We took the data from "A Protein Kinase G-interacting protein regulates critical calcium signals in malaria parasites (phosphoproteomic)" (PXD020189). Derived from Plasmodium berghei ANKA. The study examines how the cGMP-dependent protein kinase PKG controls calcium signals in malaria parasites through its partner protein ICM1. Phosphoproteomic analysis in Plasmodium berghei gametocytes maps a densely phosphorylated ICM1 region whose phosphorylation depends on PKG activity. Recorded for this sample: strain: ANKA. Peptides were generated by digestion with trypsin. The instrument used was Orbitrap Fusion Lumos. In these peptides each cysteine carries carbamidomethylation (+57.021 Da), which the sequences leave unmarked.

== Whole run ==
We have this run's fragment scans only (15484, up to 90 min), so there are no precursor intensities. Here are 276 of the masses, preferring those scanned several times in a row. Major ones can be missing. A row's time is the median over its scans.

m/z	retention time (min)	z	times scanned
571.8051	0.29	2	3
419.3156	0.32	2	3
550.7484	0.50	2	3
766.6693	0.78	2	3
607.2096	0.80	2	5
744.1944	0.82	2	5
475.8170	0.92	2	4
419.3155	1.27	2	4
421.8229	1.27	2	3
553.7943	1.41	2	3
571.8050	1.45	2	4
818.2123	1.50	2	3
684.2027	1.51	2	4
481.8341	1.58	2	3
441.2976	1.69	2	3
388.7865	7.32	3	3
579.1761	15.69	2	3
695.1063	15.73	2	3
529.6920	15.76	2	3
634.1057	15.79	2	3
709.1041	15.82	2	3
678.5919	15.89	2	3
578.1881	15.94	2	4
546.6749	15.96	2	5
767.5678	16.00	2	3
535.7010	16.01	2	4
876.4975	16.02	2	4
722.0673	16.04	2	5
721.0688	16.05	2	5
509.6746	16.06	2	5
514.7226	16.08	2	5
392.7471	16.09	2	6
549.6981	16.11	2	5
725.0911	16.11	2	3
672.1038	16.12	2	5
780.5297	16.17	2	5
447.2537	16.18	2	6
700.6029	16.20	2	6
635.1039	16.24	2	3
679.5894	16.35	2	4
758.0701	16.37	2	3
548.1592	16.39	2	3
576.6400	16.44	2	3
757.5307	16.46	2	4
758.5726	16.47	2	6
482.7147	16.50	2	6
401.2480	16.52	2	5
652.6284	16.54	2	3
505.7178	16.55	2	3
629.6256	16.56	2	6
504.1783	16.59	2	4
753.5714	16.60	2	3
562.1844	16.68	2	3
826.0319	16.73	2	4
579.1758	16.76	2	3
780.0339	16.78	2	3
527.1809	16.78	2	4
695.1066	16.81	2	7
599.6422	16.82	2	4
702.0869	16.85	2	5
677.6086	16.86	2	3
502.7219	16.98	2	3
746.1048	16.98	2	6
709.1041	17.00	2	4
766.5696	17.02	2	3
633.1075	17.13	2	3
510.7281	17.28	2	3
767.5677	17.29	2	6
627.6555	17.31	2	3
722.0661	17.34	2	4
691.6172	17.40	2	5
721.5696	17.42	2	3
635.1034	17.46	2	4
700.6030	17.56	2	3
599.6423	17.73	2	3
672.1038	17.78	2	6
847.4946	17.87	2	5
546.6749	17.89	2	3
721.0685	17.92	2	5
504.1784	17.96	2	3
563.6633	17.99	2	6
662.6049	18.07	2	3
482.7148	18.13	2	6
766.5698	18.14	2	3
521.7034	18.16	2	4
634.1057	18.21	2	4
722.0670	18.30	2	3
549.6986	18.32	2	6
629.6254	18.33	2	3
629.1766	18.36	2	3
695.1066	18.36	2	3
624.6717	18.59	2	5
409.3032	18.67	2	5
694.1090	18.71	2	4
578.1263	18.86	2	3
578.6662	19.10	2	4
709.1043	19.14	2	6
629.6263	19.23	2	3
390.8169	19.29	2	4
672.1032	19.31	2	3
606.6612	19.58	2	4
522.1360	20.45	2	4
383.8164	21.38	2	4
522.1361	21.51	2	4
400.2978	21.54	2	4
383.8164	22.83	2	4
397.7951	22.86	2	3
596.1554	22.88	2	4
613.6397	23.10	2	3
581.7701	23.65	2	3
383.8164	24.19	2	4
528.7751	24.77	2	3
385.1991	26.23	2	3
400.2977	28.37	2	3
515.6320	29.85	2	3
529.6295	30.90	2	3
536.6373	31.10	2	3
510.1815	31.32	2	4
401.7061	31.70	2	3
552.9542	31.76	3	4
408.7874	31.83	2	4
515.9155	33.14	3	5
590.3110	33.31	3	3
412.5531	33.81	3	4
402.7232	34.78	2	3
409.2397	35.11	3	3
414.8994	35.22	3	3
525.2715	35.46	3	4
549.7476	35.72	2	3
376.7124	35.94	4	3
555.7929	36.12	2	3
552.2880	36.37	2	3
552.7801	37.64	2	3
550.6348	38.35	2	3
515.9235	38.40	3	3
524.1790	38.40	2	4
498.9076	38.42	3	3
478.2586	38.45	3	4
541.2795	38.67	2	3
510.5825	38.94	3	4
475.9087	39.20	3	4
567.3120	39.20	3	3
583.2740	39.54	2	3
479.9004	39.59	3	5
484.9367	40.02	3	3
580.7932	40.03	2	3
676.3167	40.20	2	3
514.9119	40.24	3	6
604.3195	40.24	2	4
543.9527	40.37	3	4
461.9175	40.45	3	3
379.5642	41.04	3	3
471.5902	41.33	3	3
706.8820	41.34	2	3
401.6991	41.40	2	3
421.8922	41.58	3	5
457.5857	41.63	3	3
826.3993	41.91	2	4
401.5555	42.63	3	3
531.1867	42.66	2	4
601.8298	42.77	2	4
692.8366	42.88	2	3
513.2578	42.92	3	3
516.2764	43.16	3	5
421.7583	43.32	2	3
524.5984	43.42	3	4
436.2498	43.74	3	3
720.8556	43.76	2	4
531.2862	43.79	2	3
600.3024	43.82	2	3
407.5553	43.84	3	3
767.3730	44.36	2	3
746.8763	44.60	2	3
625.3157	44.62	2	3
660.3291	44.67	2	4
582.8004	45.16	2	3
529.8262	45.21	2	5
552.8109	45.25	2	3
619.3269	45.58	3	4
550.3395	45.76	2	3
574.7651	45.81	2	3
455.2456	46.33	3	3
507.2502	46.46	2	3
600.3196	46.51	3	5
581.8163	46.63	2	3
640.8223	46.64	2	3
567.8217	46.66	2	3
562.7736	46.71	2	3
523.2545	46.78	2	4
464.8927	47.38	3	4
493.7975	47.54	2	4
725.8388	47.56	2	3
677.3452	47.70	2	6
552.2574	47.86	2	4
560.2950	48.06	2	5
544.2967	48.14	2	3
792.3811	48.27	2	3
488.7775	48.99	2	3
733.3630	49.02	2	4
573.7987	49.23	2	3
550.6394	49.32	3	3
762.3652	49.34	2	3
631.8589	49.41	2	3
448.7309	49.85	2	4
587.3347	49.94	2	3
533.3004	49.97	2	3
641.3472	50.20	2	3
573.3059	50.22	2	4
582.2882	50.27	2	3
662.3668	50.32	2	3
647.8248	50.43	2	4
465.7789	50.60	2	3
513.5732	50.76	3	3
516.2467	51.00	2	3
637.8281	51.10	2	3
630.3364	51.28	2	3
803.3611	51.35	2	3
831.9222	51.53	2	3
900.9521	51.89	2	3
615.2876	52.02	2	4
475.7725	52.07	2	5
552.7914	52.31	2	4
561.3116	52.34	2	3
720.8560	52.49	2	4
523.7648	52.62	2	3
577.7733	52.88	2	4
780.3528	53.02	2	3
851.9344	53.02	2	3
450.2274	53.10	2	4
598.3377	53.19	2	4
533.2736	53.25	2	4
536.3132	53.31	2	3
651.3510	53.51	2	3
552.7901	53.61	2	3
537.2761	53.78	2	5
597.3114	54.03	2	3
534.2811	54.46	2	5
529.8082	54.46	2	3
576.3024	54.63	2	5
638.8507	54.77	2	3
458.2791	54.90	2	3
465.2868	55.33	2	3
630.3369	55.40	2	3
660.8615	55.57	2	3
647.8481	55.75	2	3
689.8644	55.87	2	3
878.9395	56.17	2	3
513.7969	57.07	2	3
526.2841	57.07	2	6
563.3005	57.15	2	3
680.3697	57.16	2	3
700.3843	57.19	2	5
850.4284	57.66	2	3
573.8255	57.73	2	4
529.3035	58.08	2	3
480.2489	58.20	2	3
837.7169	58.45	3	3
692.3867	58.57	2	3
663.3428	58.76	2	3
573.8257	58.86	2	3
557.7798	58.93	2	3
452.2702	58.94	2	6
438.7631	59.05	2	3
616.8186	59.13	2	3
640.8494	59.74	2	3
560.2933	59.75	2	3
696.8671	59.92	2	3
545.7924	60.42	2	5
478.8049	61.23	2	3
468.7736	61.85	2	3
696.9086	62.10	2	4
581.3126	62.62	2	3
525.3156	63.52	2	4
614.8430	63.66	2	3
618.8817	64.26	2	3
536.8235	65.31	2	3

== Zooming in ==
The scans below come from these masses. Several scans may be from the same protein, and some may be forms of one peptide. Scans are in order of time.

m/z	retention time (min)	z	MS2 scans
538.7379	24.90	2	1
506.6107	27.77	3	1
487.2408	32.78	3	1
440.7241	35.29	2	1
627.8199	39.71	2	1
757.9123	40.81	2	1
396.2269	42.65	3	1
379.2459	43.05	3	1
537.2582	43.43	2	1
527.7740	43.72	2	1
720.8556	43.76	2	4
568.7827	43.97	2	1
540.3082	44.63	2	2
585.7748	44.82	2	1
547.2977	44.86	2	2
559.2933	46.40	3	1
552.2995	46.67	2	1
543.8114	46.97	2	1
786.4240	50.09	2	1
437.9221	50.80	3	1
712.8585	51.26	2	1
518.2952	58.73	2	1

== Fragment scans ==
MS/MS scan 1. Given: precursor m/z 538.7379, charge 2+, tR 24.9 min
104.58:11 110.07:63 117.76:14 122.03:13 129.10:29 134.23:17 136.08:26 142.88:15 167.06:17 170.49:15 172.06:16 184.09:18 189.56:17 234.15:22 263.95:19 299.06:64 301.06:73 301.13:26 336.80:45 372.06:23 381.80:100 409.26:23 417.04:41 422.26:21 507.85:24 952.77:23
Peak labels: {"110.07": "Imm-H", "129.10": "y1-18", "136.08": "Imm-Y", "234.15": "y2", "301.13": "b2"}
First choice: HYSEYYSK
ID confidence: 25%
Alternative assignments: other 75%

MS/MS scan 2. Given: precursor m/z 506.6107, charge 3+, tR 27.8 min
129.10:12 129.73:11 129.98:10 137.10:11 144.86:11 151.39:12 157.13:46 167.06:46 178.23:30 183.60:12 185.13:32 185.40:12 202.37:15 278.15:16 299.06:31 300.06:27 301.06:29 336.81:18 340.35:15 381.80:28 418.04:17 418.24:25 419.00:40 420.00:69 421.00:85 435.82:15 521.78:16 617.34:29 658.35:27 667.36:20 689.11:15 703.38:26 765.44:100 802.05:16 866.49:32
Peak labels: none
First choice: none found

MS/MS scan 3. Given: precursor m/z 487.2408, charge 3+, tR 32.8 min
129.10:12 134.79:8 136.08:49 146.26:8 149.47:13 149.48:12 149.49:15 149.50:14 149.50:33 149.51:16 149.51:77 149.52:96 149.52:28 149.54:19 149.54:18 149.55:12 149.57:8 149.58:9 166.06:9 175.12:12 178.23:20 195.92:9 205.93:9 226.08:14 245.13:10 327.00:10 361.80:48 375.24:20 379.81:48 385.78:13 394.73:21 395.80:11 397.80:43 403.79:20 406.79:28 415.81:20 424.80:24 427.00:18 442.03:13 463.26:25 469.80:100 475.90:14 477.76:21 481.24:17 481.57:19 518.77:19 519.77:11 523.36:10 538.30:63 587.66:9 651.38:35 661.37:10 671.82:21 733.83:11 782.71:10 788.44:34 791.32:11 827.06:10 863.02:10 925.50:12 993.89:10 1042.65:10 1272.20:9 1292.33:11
Peak labels: {"136.08": "Imm-Y", "175.12": "y1", "226.08": "b2-18", "245.13": "y2-17", "375.24": "y3", "394.73": "y6^2", "463.26": "y7^2", "481.24": "precursor-18^3", "481.57": "precursor-18^3+i", "518.77": "y8-17^2", "538.30": "y4", "651.38": "y5", "788.44": "y6", "791.32": "b6-18", "925.50": "y7"}
First choice: ENYQHHIYLSR
ID confidence: 99%

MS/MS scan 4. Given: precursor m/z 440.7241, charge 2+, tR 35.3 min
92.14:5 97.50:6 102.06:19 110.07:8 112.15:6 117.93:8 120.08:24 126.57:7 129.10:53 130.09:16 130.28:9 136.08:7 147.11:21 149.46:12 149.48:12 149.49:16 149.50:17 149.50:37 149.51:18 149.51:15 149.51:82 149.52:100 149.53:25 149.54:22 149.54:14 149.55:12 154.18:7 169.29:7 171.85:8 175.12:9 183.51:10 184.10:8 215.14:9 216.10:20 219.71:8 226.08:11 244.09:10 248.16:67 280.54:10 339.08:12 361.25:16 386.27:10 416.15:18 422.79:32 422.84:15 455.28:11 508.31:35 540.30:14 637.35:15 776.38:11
Peak labels: {"102.06": "Imm-E", "120.08": "Imm-F", "129.10": "y1-18", "130.09": "y1-17", "147.11": "y1", "216.10": "a2", "226.08": "b2-18", "244.09": "b2", "248.16": "y2", "361.25": "y3", "508.31": "y4", "637.35": "y5"}
First choice: NEEFITK
ID confidence: 90%

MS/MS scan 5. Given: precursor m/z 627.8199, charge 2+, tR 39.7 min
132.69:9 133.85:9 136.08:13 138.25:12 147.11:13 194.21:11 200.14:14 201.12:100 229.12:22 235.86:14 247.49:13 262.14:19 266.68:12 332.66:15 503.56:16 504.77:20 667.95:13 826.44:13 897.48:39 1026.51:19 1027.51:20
Peak labels: {"147.11": "y1", "201.12": "a2", "229.12": "b2", "262.14": "y2", "504.77": "y9-18^2", "826.44": "y7", "897.48": "y8", "1026.51": "y9", "1027.51": "y9+i"}
First choice: DLEASNHLIDK
ID confidence: 99%

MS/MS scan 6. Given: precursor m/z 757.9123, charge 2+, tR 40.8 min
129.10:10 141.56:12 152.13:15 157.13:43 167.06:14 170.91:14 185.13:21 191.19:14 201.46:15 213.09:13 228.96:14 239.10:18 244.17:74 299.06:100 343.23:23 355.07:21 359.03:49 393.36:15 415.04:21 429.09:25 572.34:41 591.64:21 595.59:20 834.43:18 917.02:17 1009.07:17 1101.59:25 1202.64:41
Peak labels: {"129.10": "y1-18", "157.13": "a2", "185.13": "b2", "244.17": "y2", "343.23": "y3", "572.34": "y5", "1101.59": "y10", "1202.64": "y11"}
First choice: AIQTNNSTITQVPK
ID confidence: 90%

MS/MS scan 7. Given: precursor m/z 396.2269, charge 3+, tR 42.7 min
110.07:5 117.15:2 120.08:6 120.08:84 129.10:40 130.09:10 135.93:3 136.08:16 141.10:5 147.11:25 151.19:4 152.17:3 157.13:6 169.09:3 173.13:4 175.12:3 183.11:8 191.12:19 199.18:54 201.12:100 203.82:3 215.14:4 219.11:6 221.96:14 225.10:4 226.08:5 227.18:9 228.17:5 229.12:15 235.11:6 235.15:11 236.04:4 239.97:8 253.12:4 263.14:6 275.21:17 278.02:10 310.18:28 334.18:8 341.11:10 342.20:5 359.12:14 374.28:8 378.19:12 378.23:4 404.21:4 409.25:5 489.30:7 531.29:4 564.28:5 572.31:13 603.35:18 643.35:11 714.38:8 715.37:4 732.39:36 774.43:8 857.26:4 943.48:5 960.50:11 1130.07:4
Peak labels: {"129.10": "y1-18", "130.09": "y1-17", "147.11": "y1", "199.18": "a2", "227.18": "b2", "275.21": "y2", "341.11": "END-18 internal", "342.20": "b3", "359.12": "END internal", "374.28": "y3", "489.30": "y4", "603.35": "y5", "714.38": "y6-18", "715.37": "y6-17", "732.39": "y6", "943.48": "y8-17", "960.50": "y8"}
First choice: LIDIENDVKK
ID confidence: 99%

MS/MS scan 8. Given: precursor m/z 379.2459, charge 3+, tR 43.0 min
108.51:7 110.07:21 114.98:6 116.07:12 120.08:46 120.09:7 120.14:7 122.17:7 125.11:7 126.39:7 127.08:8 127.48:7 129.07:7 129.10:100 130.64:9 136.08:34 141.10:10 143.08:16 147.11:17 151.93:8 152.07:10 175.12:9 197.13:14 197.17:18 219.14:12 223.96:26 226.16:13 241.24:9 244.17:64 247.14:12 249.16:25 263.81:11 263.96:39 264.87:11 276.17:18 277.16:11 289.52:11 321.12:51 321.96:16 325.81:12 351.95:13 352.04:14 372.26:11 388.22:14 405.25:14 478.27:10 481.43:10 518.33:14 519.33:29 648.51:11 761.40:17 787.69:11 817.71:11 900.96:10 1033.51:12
Peak labels: {"120.08": "Imm-F", "129.10": "y1-18", "136.08": "Imm-Y", "147.11": "y1", "226.16": "y2-18", "244.17": "y2", "372.26": "y3", "388.22": "b3-17", "405.25": "b3", "518.33": "b4", "519.33": "y4"}
First choice: KIYIVFKPK
ID confidence: 99%

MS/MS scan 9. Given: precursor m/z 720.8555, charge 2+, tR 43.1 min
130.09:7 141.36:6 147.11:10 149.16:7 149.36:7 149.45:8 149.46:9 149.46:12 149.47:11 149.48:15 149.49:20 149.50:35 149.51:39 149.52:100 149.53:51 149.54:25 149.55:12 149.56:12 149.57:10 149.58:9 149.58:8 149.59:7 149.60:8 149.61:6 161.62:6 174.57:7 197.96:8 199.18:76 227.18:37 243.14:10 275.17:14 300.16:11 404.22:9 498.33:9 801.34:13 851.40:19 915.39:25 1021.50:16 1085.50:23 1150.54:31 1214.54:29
Peak labels: {"130.09": "y1-17", "147.11": "y1", "199.18": "a2", "227.18": "b2", "275.17": "y2", "300.16": "IEG internal", "404.22": "y3", "801.34": "y6", "851.40": "y7-64", "915.39": "y7", "1021.50": "y9-64", "1085.50": "y9", "1150.54": "y10-64", "1214.54": "y10"}
First choice: IIEGINM[+15.9949]SYEQK
ID confidence: 99%

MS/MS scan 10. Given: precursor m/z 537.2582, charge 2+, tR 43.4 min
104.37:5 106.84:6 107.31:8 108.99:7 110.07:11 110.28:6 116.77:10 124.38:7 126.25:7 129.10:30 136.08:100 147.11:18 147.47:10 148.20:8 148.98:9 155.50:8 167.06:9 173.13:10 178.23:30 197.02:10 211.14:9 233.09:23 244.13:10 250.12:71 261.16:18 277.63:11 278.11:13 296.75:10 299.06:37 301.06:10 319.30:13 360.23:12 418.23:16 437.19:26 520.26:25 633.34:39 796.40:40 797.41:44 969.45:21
Peak labels: {"129.10": "y1-18", "136.08": "Imm-Y", "147.11": "y1", "244.13": "y2-17", "250.12": "a2", "261.16": "y2", "278.11": "b2", "360.23": "y3", "437.19": "YIC internal", "520.26": "y4", "633.34": "y5", "796.40": "y6"}
First choice: NYYICVNK
ID confidence: 99%

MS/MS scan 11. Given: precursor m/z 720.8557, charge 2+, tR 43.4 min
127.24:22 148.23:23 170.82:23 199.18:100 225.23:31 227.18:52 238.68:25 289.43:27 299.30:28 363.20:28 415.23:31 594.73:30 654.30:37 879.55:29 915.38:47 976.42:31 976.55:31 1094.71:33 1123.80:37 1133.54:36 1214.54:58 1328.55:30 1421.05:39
The same precursor as scan 9 and at about the same time. The peaks in common include that scan's b2, y7 and y10.
Peak labels: {"199.18": "a2", "227.18": "b2", "654.30": "y5", "915.38": "y7", "1214.54": "y10"}
First choice: IIEGINM[+15.9949]SYEQK
ID confidence: 90%

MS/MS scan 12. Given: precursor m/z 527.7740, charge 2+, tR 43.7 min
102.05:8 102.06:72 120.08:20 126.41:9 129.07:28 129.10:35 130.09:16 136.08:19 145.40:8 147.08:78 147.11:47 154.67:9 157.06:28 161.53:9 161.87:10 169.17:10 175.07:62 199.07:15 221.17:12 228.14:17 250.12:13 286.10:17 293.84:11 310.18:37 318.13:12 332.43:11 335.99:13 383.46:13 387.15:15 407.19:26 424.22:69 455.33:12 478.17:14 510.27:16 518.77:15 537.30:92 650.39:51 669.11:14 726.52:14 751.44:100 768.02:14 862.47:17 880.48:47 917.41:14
Peak labels: {"102.06": "Imm-E", "129.10": "y1-18", "130.09": "y1-17", "136.08": "Imm-Y", "147.08": "a2", "147.11": "y1", "157.06": "b2-18", "175.07": "b2", "228.14": "LN internal", "286.10": "b3-18", "310.18": "y2", "318.13": "SET internal", "387.15": "b4-18", "407.19": "y3-17", "424.22": "y3", "518.77": "precursor-18^2", "537.30": "y4", "650.39": "y5", "751.44": "y6", "862.47": "y7-18", "880.48": "y7"}
First choice: SSETILNYK
ID confidence: 99%

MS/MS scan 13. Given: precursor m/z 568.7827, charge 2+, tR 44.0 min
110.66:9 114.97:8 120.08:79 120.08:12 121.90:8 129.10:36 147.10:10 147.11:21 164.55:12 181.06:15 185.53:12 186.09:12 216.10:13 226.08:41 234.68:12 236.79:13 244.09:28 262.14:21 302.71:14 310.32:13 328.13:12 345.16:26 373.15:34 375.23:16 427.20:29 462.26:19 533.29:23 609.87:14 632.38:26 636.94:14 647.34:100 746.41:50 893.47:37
Peak labels: {"120.08": "Imm-F", "129.10": "y1-18", "147.11": "y1", "186.09": "NA internal", "216.10": "a2", "226.08": "b2-18", "244.09": "b2", "262.14": "y2", "373.15": "b3-18", "375.23": "y3", "462.26": "y4", "533.29": "y5", "647.34": "y6", "746.41": "y7", "893.47": "y8"}
First choice: ENFVNASIDK
ID confidence: 99%

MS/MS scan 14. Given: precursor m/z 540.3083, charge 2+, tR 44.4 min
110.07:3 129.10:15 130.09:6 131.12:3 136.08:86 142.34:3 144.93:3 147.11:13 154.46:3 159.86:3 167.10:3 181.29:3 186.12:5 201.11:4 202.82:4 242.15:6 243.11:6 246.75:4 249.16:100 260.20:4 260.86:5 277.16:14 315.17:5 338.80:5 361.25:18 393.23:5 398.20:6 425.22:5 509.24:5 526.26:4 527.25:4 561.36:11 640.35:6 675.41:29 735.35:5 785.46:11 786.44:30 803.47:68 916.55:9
Peak labels: {"129.10": "y1-18", "130.09": "y1-17", "136.08": "Imm-Y", "147.11": "y1", "242.15": "IQ internal", "243.11": "QN internal", "249.16": "a2", "260.20": "y2", "277.16": "b2", "315.17": "NSI internal", "361.25": "y3", "393.23": "y7-18^2", "561.36": "y5", "675.41": "y6", "785.46": "y7-18", "786.44": "y7-17", "803.47": "y7", "916.55": "y8"}
First choice: YIQNSITIK
ID confidence: 99%

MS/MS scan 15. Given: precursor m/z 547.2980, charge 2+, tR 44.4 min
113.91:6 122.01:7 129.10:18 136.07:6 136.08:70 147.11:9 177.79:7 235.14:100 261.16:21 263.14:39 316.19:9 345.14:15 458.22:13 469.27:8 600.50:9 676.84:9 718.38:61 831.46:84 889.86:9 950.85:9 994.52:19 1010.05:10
Peak labels: {"129.10": "y1-18", "136.08": "Imm-Y", "147.11": "y1", "235.14": "a2", "261.16": "y2", "263.14": "b2", "345.14": "TNE internal", "458.22": "LTNE internal", "718.38": "y6", "831.46": "y7", "994.52": "y8"}
First choice: VYLTNELNK
ID confidence: 99%

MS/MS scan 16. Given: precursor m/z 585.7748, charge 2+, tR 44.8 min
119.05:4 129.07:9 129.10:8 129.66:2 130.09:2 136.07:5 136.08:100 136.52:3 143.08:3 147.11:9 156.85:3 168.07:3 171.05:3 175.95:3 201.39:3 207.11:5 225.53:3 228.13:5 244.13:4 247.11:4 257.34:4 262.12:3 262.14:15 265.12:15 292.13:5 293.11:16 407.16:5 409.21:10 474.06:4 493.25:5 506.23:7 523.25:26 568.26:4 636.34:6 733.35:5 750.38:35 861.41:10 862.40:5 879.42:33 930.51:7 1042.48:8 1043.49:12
Peak labels: {"129.07": "b2", "129.10": "y1-18", "130.09": "y1-17", "136.08": "Imm-Y", "147.11": "y1", "228.13": "NI internal", "244.13": "y2-18", "262.12": "NF internal", "262.14": "y2", "265.12": "YE-28 internal", "292.13": "b3", "293.11": "YE internal", "407.16": "YEN internal", "409.21": "y3", "506.23": "y4-17", "523.25": "y4", "636.34": "y5", "733.35": "y6-17", "750.38": "y6", "861.41": "y7-18", "862.40": "y7-17", "879.42": "y7", "1042.48": "y8"}
First choice: GAYENINFDK
ID confidence: 99%

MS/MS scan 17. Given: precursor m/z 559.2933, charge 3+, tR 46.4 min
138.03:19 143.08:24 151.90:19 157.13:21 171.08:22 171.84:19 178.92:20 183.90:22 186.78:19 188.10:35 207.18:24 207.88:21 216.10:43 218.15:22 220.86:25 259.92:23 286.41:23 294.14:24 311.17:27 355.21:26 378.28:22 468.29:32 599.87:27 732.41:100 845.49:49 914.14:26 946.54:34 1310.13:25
Peak labels: {"188.10": "a2", "216.10": "b2", "218.15": "y2", "311.17": "b3-18", "355.21": "y3", "468.29": "y4", "732.41": "y6", "845.49": "y7", "946.54": "y8"}
First choice: NTLASNETITYLHAK
ID confidence: 99%

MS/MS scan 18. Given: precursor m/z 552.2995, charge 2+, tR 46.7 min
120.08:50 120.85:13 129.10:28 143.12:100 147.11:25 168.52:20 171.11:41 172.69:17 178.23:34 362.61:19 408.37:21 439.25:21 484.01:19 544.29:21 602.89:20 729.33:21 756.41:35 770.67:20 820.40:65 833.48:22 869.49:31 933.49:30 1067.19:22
Peak labels: {"120.08": "Imm-F", "129.10": "y1-18", "143.12": "a2", "147.11": "y1", "171.11": "b2", "544.29": "y4", "756.41": "y6-64", "820.40": "y6", "869.49": "y7-64", "933.49": "y7"}
First choice: GILFEHM[+15.9949]LK
ID confidence: 99%

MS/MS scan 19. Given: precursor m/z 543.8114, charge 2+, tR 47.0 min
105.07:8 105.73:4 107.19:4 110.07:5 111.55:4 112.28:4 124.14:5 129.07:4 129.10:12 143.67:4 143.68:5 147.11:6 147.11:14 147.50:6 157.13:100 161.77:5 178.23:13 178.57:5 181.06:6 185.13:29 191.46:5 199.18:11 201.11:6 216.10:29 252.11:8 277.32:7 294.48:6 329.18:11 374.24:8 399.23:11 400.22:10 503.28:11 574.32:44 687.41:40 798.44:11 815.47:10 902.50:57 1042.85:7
Peak labels: {"129.10": "y1-18", "147.11": "y1", "157.13": "a2", "185.13": "b2", "216.10": "SQ internal", "329.18": "ISQ internal", "374.24": "y3", "399.23": "y7-18^2", "400.22": "b4", "503.28": "y4", "574.32": "y5", "687.41": "y6", "798.44": "y7-17", "815.47": "y7", "902.50": "y8"}
First choice: AISQIAENLK
ID confidence: 99%

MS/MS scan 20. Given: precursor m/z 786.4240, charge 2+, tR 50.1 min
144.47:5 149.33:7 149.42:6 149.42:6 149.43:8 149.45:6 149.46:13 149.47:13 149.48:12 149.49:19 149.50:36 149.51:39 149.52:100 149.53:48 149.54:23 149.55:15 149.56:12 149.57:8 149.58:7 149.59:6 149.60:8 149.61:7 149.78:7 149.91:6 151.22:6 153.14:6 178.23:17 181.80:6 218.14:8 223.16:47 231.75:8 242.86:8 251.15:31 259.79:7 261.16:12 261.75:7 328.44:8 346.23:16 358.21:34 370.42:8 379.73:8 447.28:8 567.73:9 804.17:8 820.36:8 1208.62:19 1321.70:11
Peak labels: {"223.16": "a2", "251.15": "b2", "261.16": "y2", "346.23": "b3-18", "358.21": "y3", "447.28": "b4-18", "1208.62": "y11", "1321.70": "y12"}
First choice: HIITYGTLSDIPNK
ID confidence: 90%

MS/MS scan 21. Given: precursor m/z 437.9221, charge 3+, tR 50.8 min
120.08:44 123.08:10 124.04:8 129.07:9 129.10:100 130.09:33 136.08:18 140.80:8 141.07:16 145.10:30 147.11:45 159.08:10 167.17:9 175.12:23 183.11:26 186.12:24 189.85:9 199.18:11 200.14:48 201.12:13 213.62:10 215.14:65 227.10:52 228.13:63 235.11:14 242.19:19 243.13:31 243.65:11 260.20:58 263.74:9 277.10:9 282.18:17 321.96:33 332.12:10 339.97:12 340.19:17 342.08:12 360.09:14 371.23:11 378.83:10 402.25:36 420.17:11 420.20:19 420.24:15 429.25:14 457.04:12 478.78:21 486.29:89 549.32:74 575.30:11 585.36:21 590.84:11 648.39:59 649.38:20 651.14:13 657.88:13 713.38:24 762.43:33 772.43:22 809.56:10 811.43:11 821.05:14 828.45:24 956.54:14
Peak labels: {"129.10": "y1-18", "130.09": "y1-17", "147.11": "y1", "215.14": "a2", "242.19": "y2-18", "243.13": "b2", "243.65": "y4^2", "260.20": "y2", "340.19": "IPE internal", "371.23": "y3-18", "478.78": "y8^2", "486.29": "y4", "590.84": "y10-18^2", "713.38": "b6", "811.43": "y7-17", "828.45": "y7", "956.54": "y8"}
First choice: LEIKDNIPEIK
ID confidence: 99%

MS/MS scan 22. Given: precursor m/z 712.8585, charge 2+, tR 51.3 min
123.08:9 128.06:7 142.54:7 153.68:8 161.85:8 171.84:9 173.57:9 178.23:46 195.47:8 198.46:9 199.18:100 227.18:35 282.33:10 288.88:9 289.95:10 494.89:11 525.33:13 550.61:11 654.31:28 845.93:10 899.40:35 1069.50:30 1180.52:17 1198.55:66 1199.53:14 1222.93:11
Relative to scan 9, this peptide measures about 15.99 Da lighter. Shared peaks include scan 9's b2. Moved by the same mass: that scan's y7 to 899.40, y9 to 1069.50, y10 to 1198.55.
Peak labels: {"199.18": "a2", "227.18": "b2", "654.31": "y5", "899.40": "y7", "1069.50": "y9", "1180.52": "y10-18", "1198.55": "y10"}
First choice: IIEGINMSYEQK
ID confidence: 90%

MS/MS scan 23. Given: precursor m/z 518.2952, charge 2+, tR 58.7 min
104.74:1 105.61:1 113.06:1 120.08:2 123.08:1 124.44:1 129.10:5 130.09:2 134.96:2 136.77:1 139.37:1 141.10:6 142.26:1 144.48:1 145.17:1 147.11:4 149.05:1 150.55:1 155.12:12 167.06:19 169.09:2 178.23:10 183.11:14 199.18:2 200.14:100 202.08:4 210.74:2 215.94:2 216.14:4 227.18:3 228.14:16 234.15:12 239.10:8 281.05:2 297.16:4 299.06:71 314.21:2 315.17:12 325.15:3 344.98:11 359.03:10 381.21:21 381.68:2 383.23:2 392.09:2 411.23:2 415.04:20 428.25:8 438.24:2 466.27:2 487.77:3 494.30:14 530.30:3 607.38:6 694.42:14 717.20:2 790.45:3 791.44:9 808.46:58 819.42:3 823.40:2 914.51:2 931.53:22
Peak labels: {"120.08": "Imm-F", "129.10": "y1-18", "130.09": "y1-17", "147.11": "y1", "199.18": "LL-28 internal", "200.14": "a2", "202.08": "NS internal", "216.14": "y2-18", "227.18": "LL internal", "228.14": "b2", "234.15": "y2", "297.16": "INS-18 internal", "314.21": "SLL internal", "315.17": "INS internal", "325.15": "b3-17", "381.21": "y3", "428.25": "INSL internal", "494.30": "y4", "607.38": "y5", "694.42": "y6", "790.45": "y7-18", "791.44": "y7-17", "808.46": "y7"}
First choice: NINSLLFSK
ID confidence: 99%

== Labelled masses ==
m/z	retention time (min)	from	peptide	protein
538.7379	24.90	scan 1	HYSEYYSK (only a guess)	Uncharacterized protein (A0A509AKU7), if the peptide is right
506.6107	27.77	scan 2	unknown	-
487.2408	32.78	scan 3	ENYQHHIYLSR	Uncharacterized protein (A0A509AGL8)
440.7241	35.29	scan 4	NEEFITK	Uncharacterized protein (A0A509AKU7)
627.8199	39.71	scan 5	DLEASNHLIDK	Uncharacterized protein (A0A509AGL8)
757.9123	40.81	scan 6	AIQTNNSTITQVPK	Uncharacterized protein (A0A509AGL8)
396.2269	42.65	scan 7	LIDIENDVKK	Uncharacterized protein (A0A509AGL8)
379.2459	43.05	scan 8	KIYIVFKPK	Uncharacterized protein (A0A509AR53)
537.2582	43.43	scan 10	NYYICVNK	Uncharacterized protein (A0A509AGL8)
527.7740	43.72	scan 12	SSETILNYK	Uncharacterized protein (A0A509AKU7)
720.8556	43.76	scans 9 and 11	IIEGINM[+15.9949]SYEQK	Uncharacterized protein (A0A509AKU7)
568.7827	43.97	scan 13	ENFVNASIDK	Uncharacterized protein (A0A509AKU7)
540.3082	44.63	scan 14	YIQNSITIK	Uncharacterized protein (A0A509AGL8)
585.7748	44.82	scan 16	GAYENINFDK	Uncharacterized protein (A0A509AKU7)
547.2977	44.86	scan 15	VYLTNELNK	Uncharacterized protein (A0A509AGL8)
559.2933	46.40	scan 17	NTLASNETITYLHAK	Uncharacterized protein (A0A509AGL8)
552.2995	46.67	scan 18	GILFEHM[+15.9949]LK	Uncharacterized protein (A0A509AGL8)
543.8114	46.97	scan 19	AISQIAENLK	Uncharacterized protein (A0A509AGL8)
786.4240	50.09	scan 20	HIITYGTLSDIPNK	Uncharacterized protein (A0A509AKU7)
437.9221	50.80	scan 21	LEIKDNIPEIK	Uncharacterized protein (A0A509AGL8)
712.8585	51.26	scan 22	IIEGINMSYEQK	Uncharacterized protein (A0A509AKU7)
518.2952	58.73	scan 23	NINSLLFSK	Uncharacterized protein (A0A509AGL8)

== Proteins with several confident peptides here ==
- Scans 3, 5, 6, 7, 10, 14, 15, 17, 18, 19, 21 and 23: 12 peptides of Uncharacterized protein (PBANKA_0522100, A0A509AGL8). These scans cover residues 43-51, 132-139, 158-177, 918-926, 958-967, 1131-1159, 1307-1315, 1361-1370, 1542-1552 and 1573-1583 of its 1761 residues.
- Scans 4, 9, 11, 12, 13, 16, 20 and 22: 6 peptides of Uncharacterized protein (PBANKA_1120100, A0A509AKU7). These scans cover residues 899-921, 1081-1087, 1191-1200, 1240-1249 and 1265-1276 of its 1292 residues. Scan 1 may belong here too.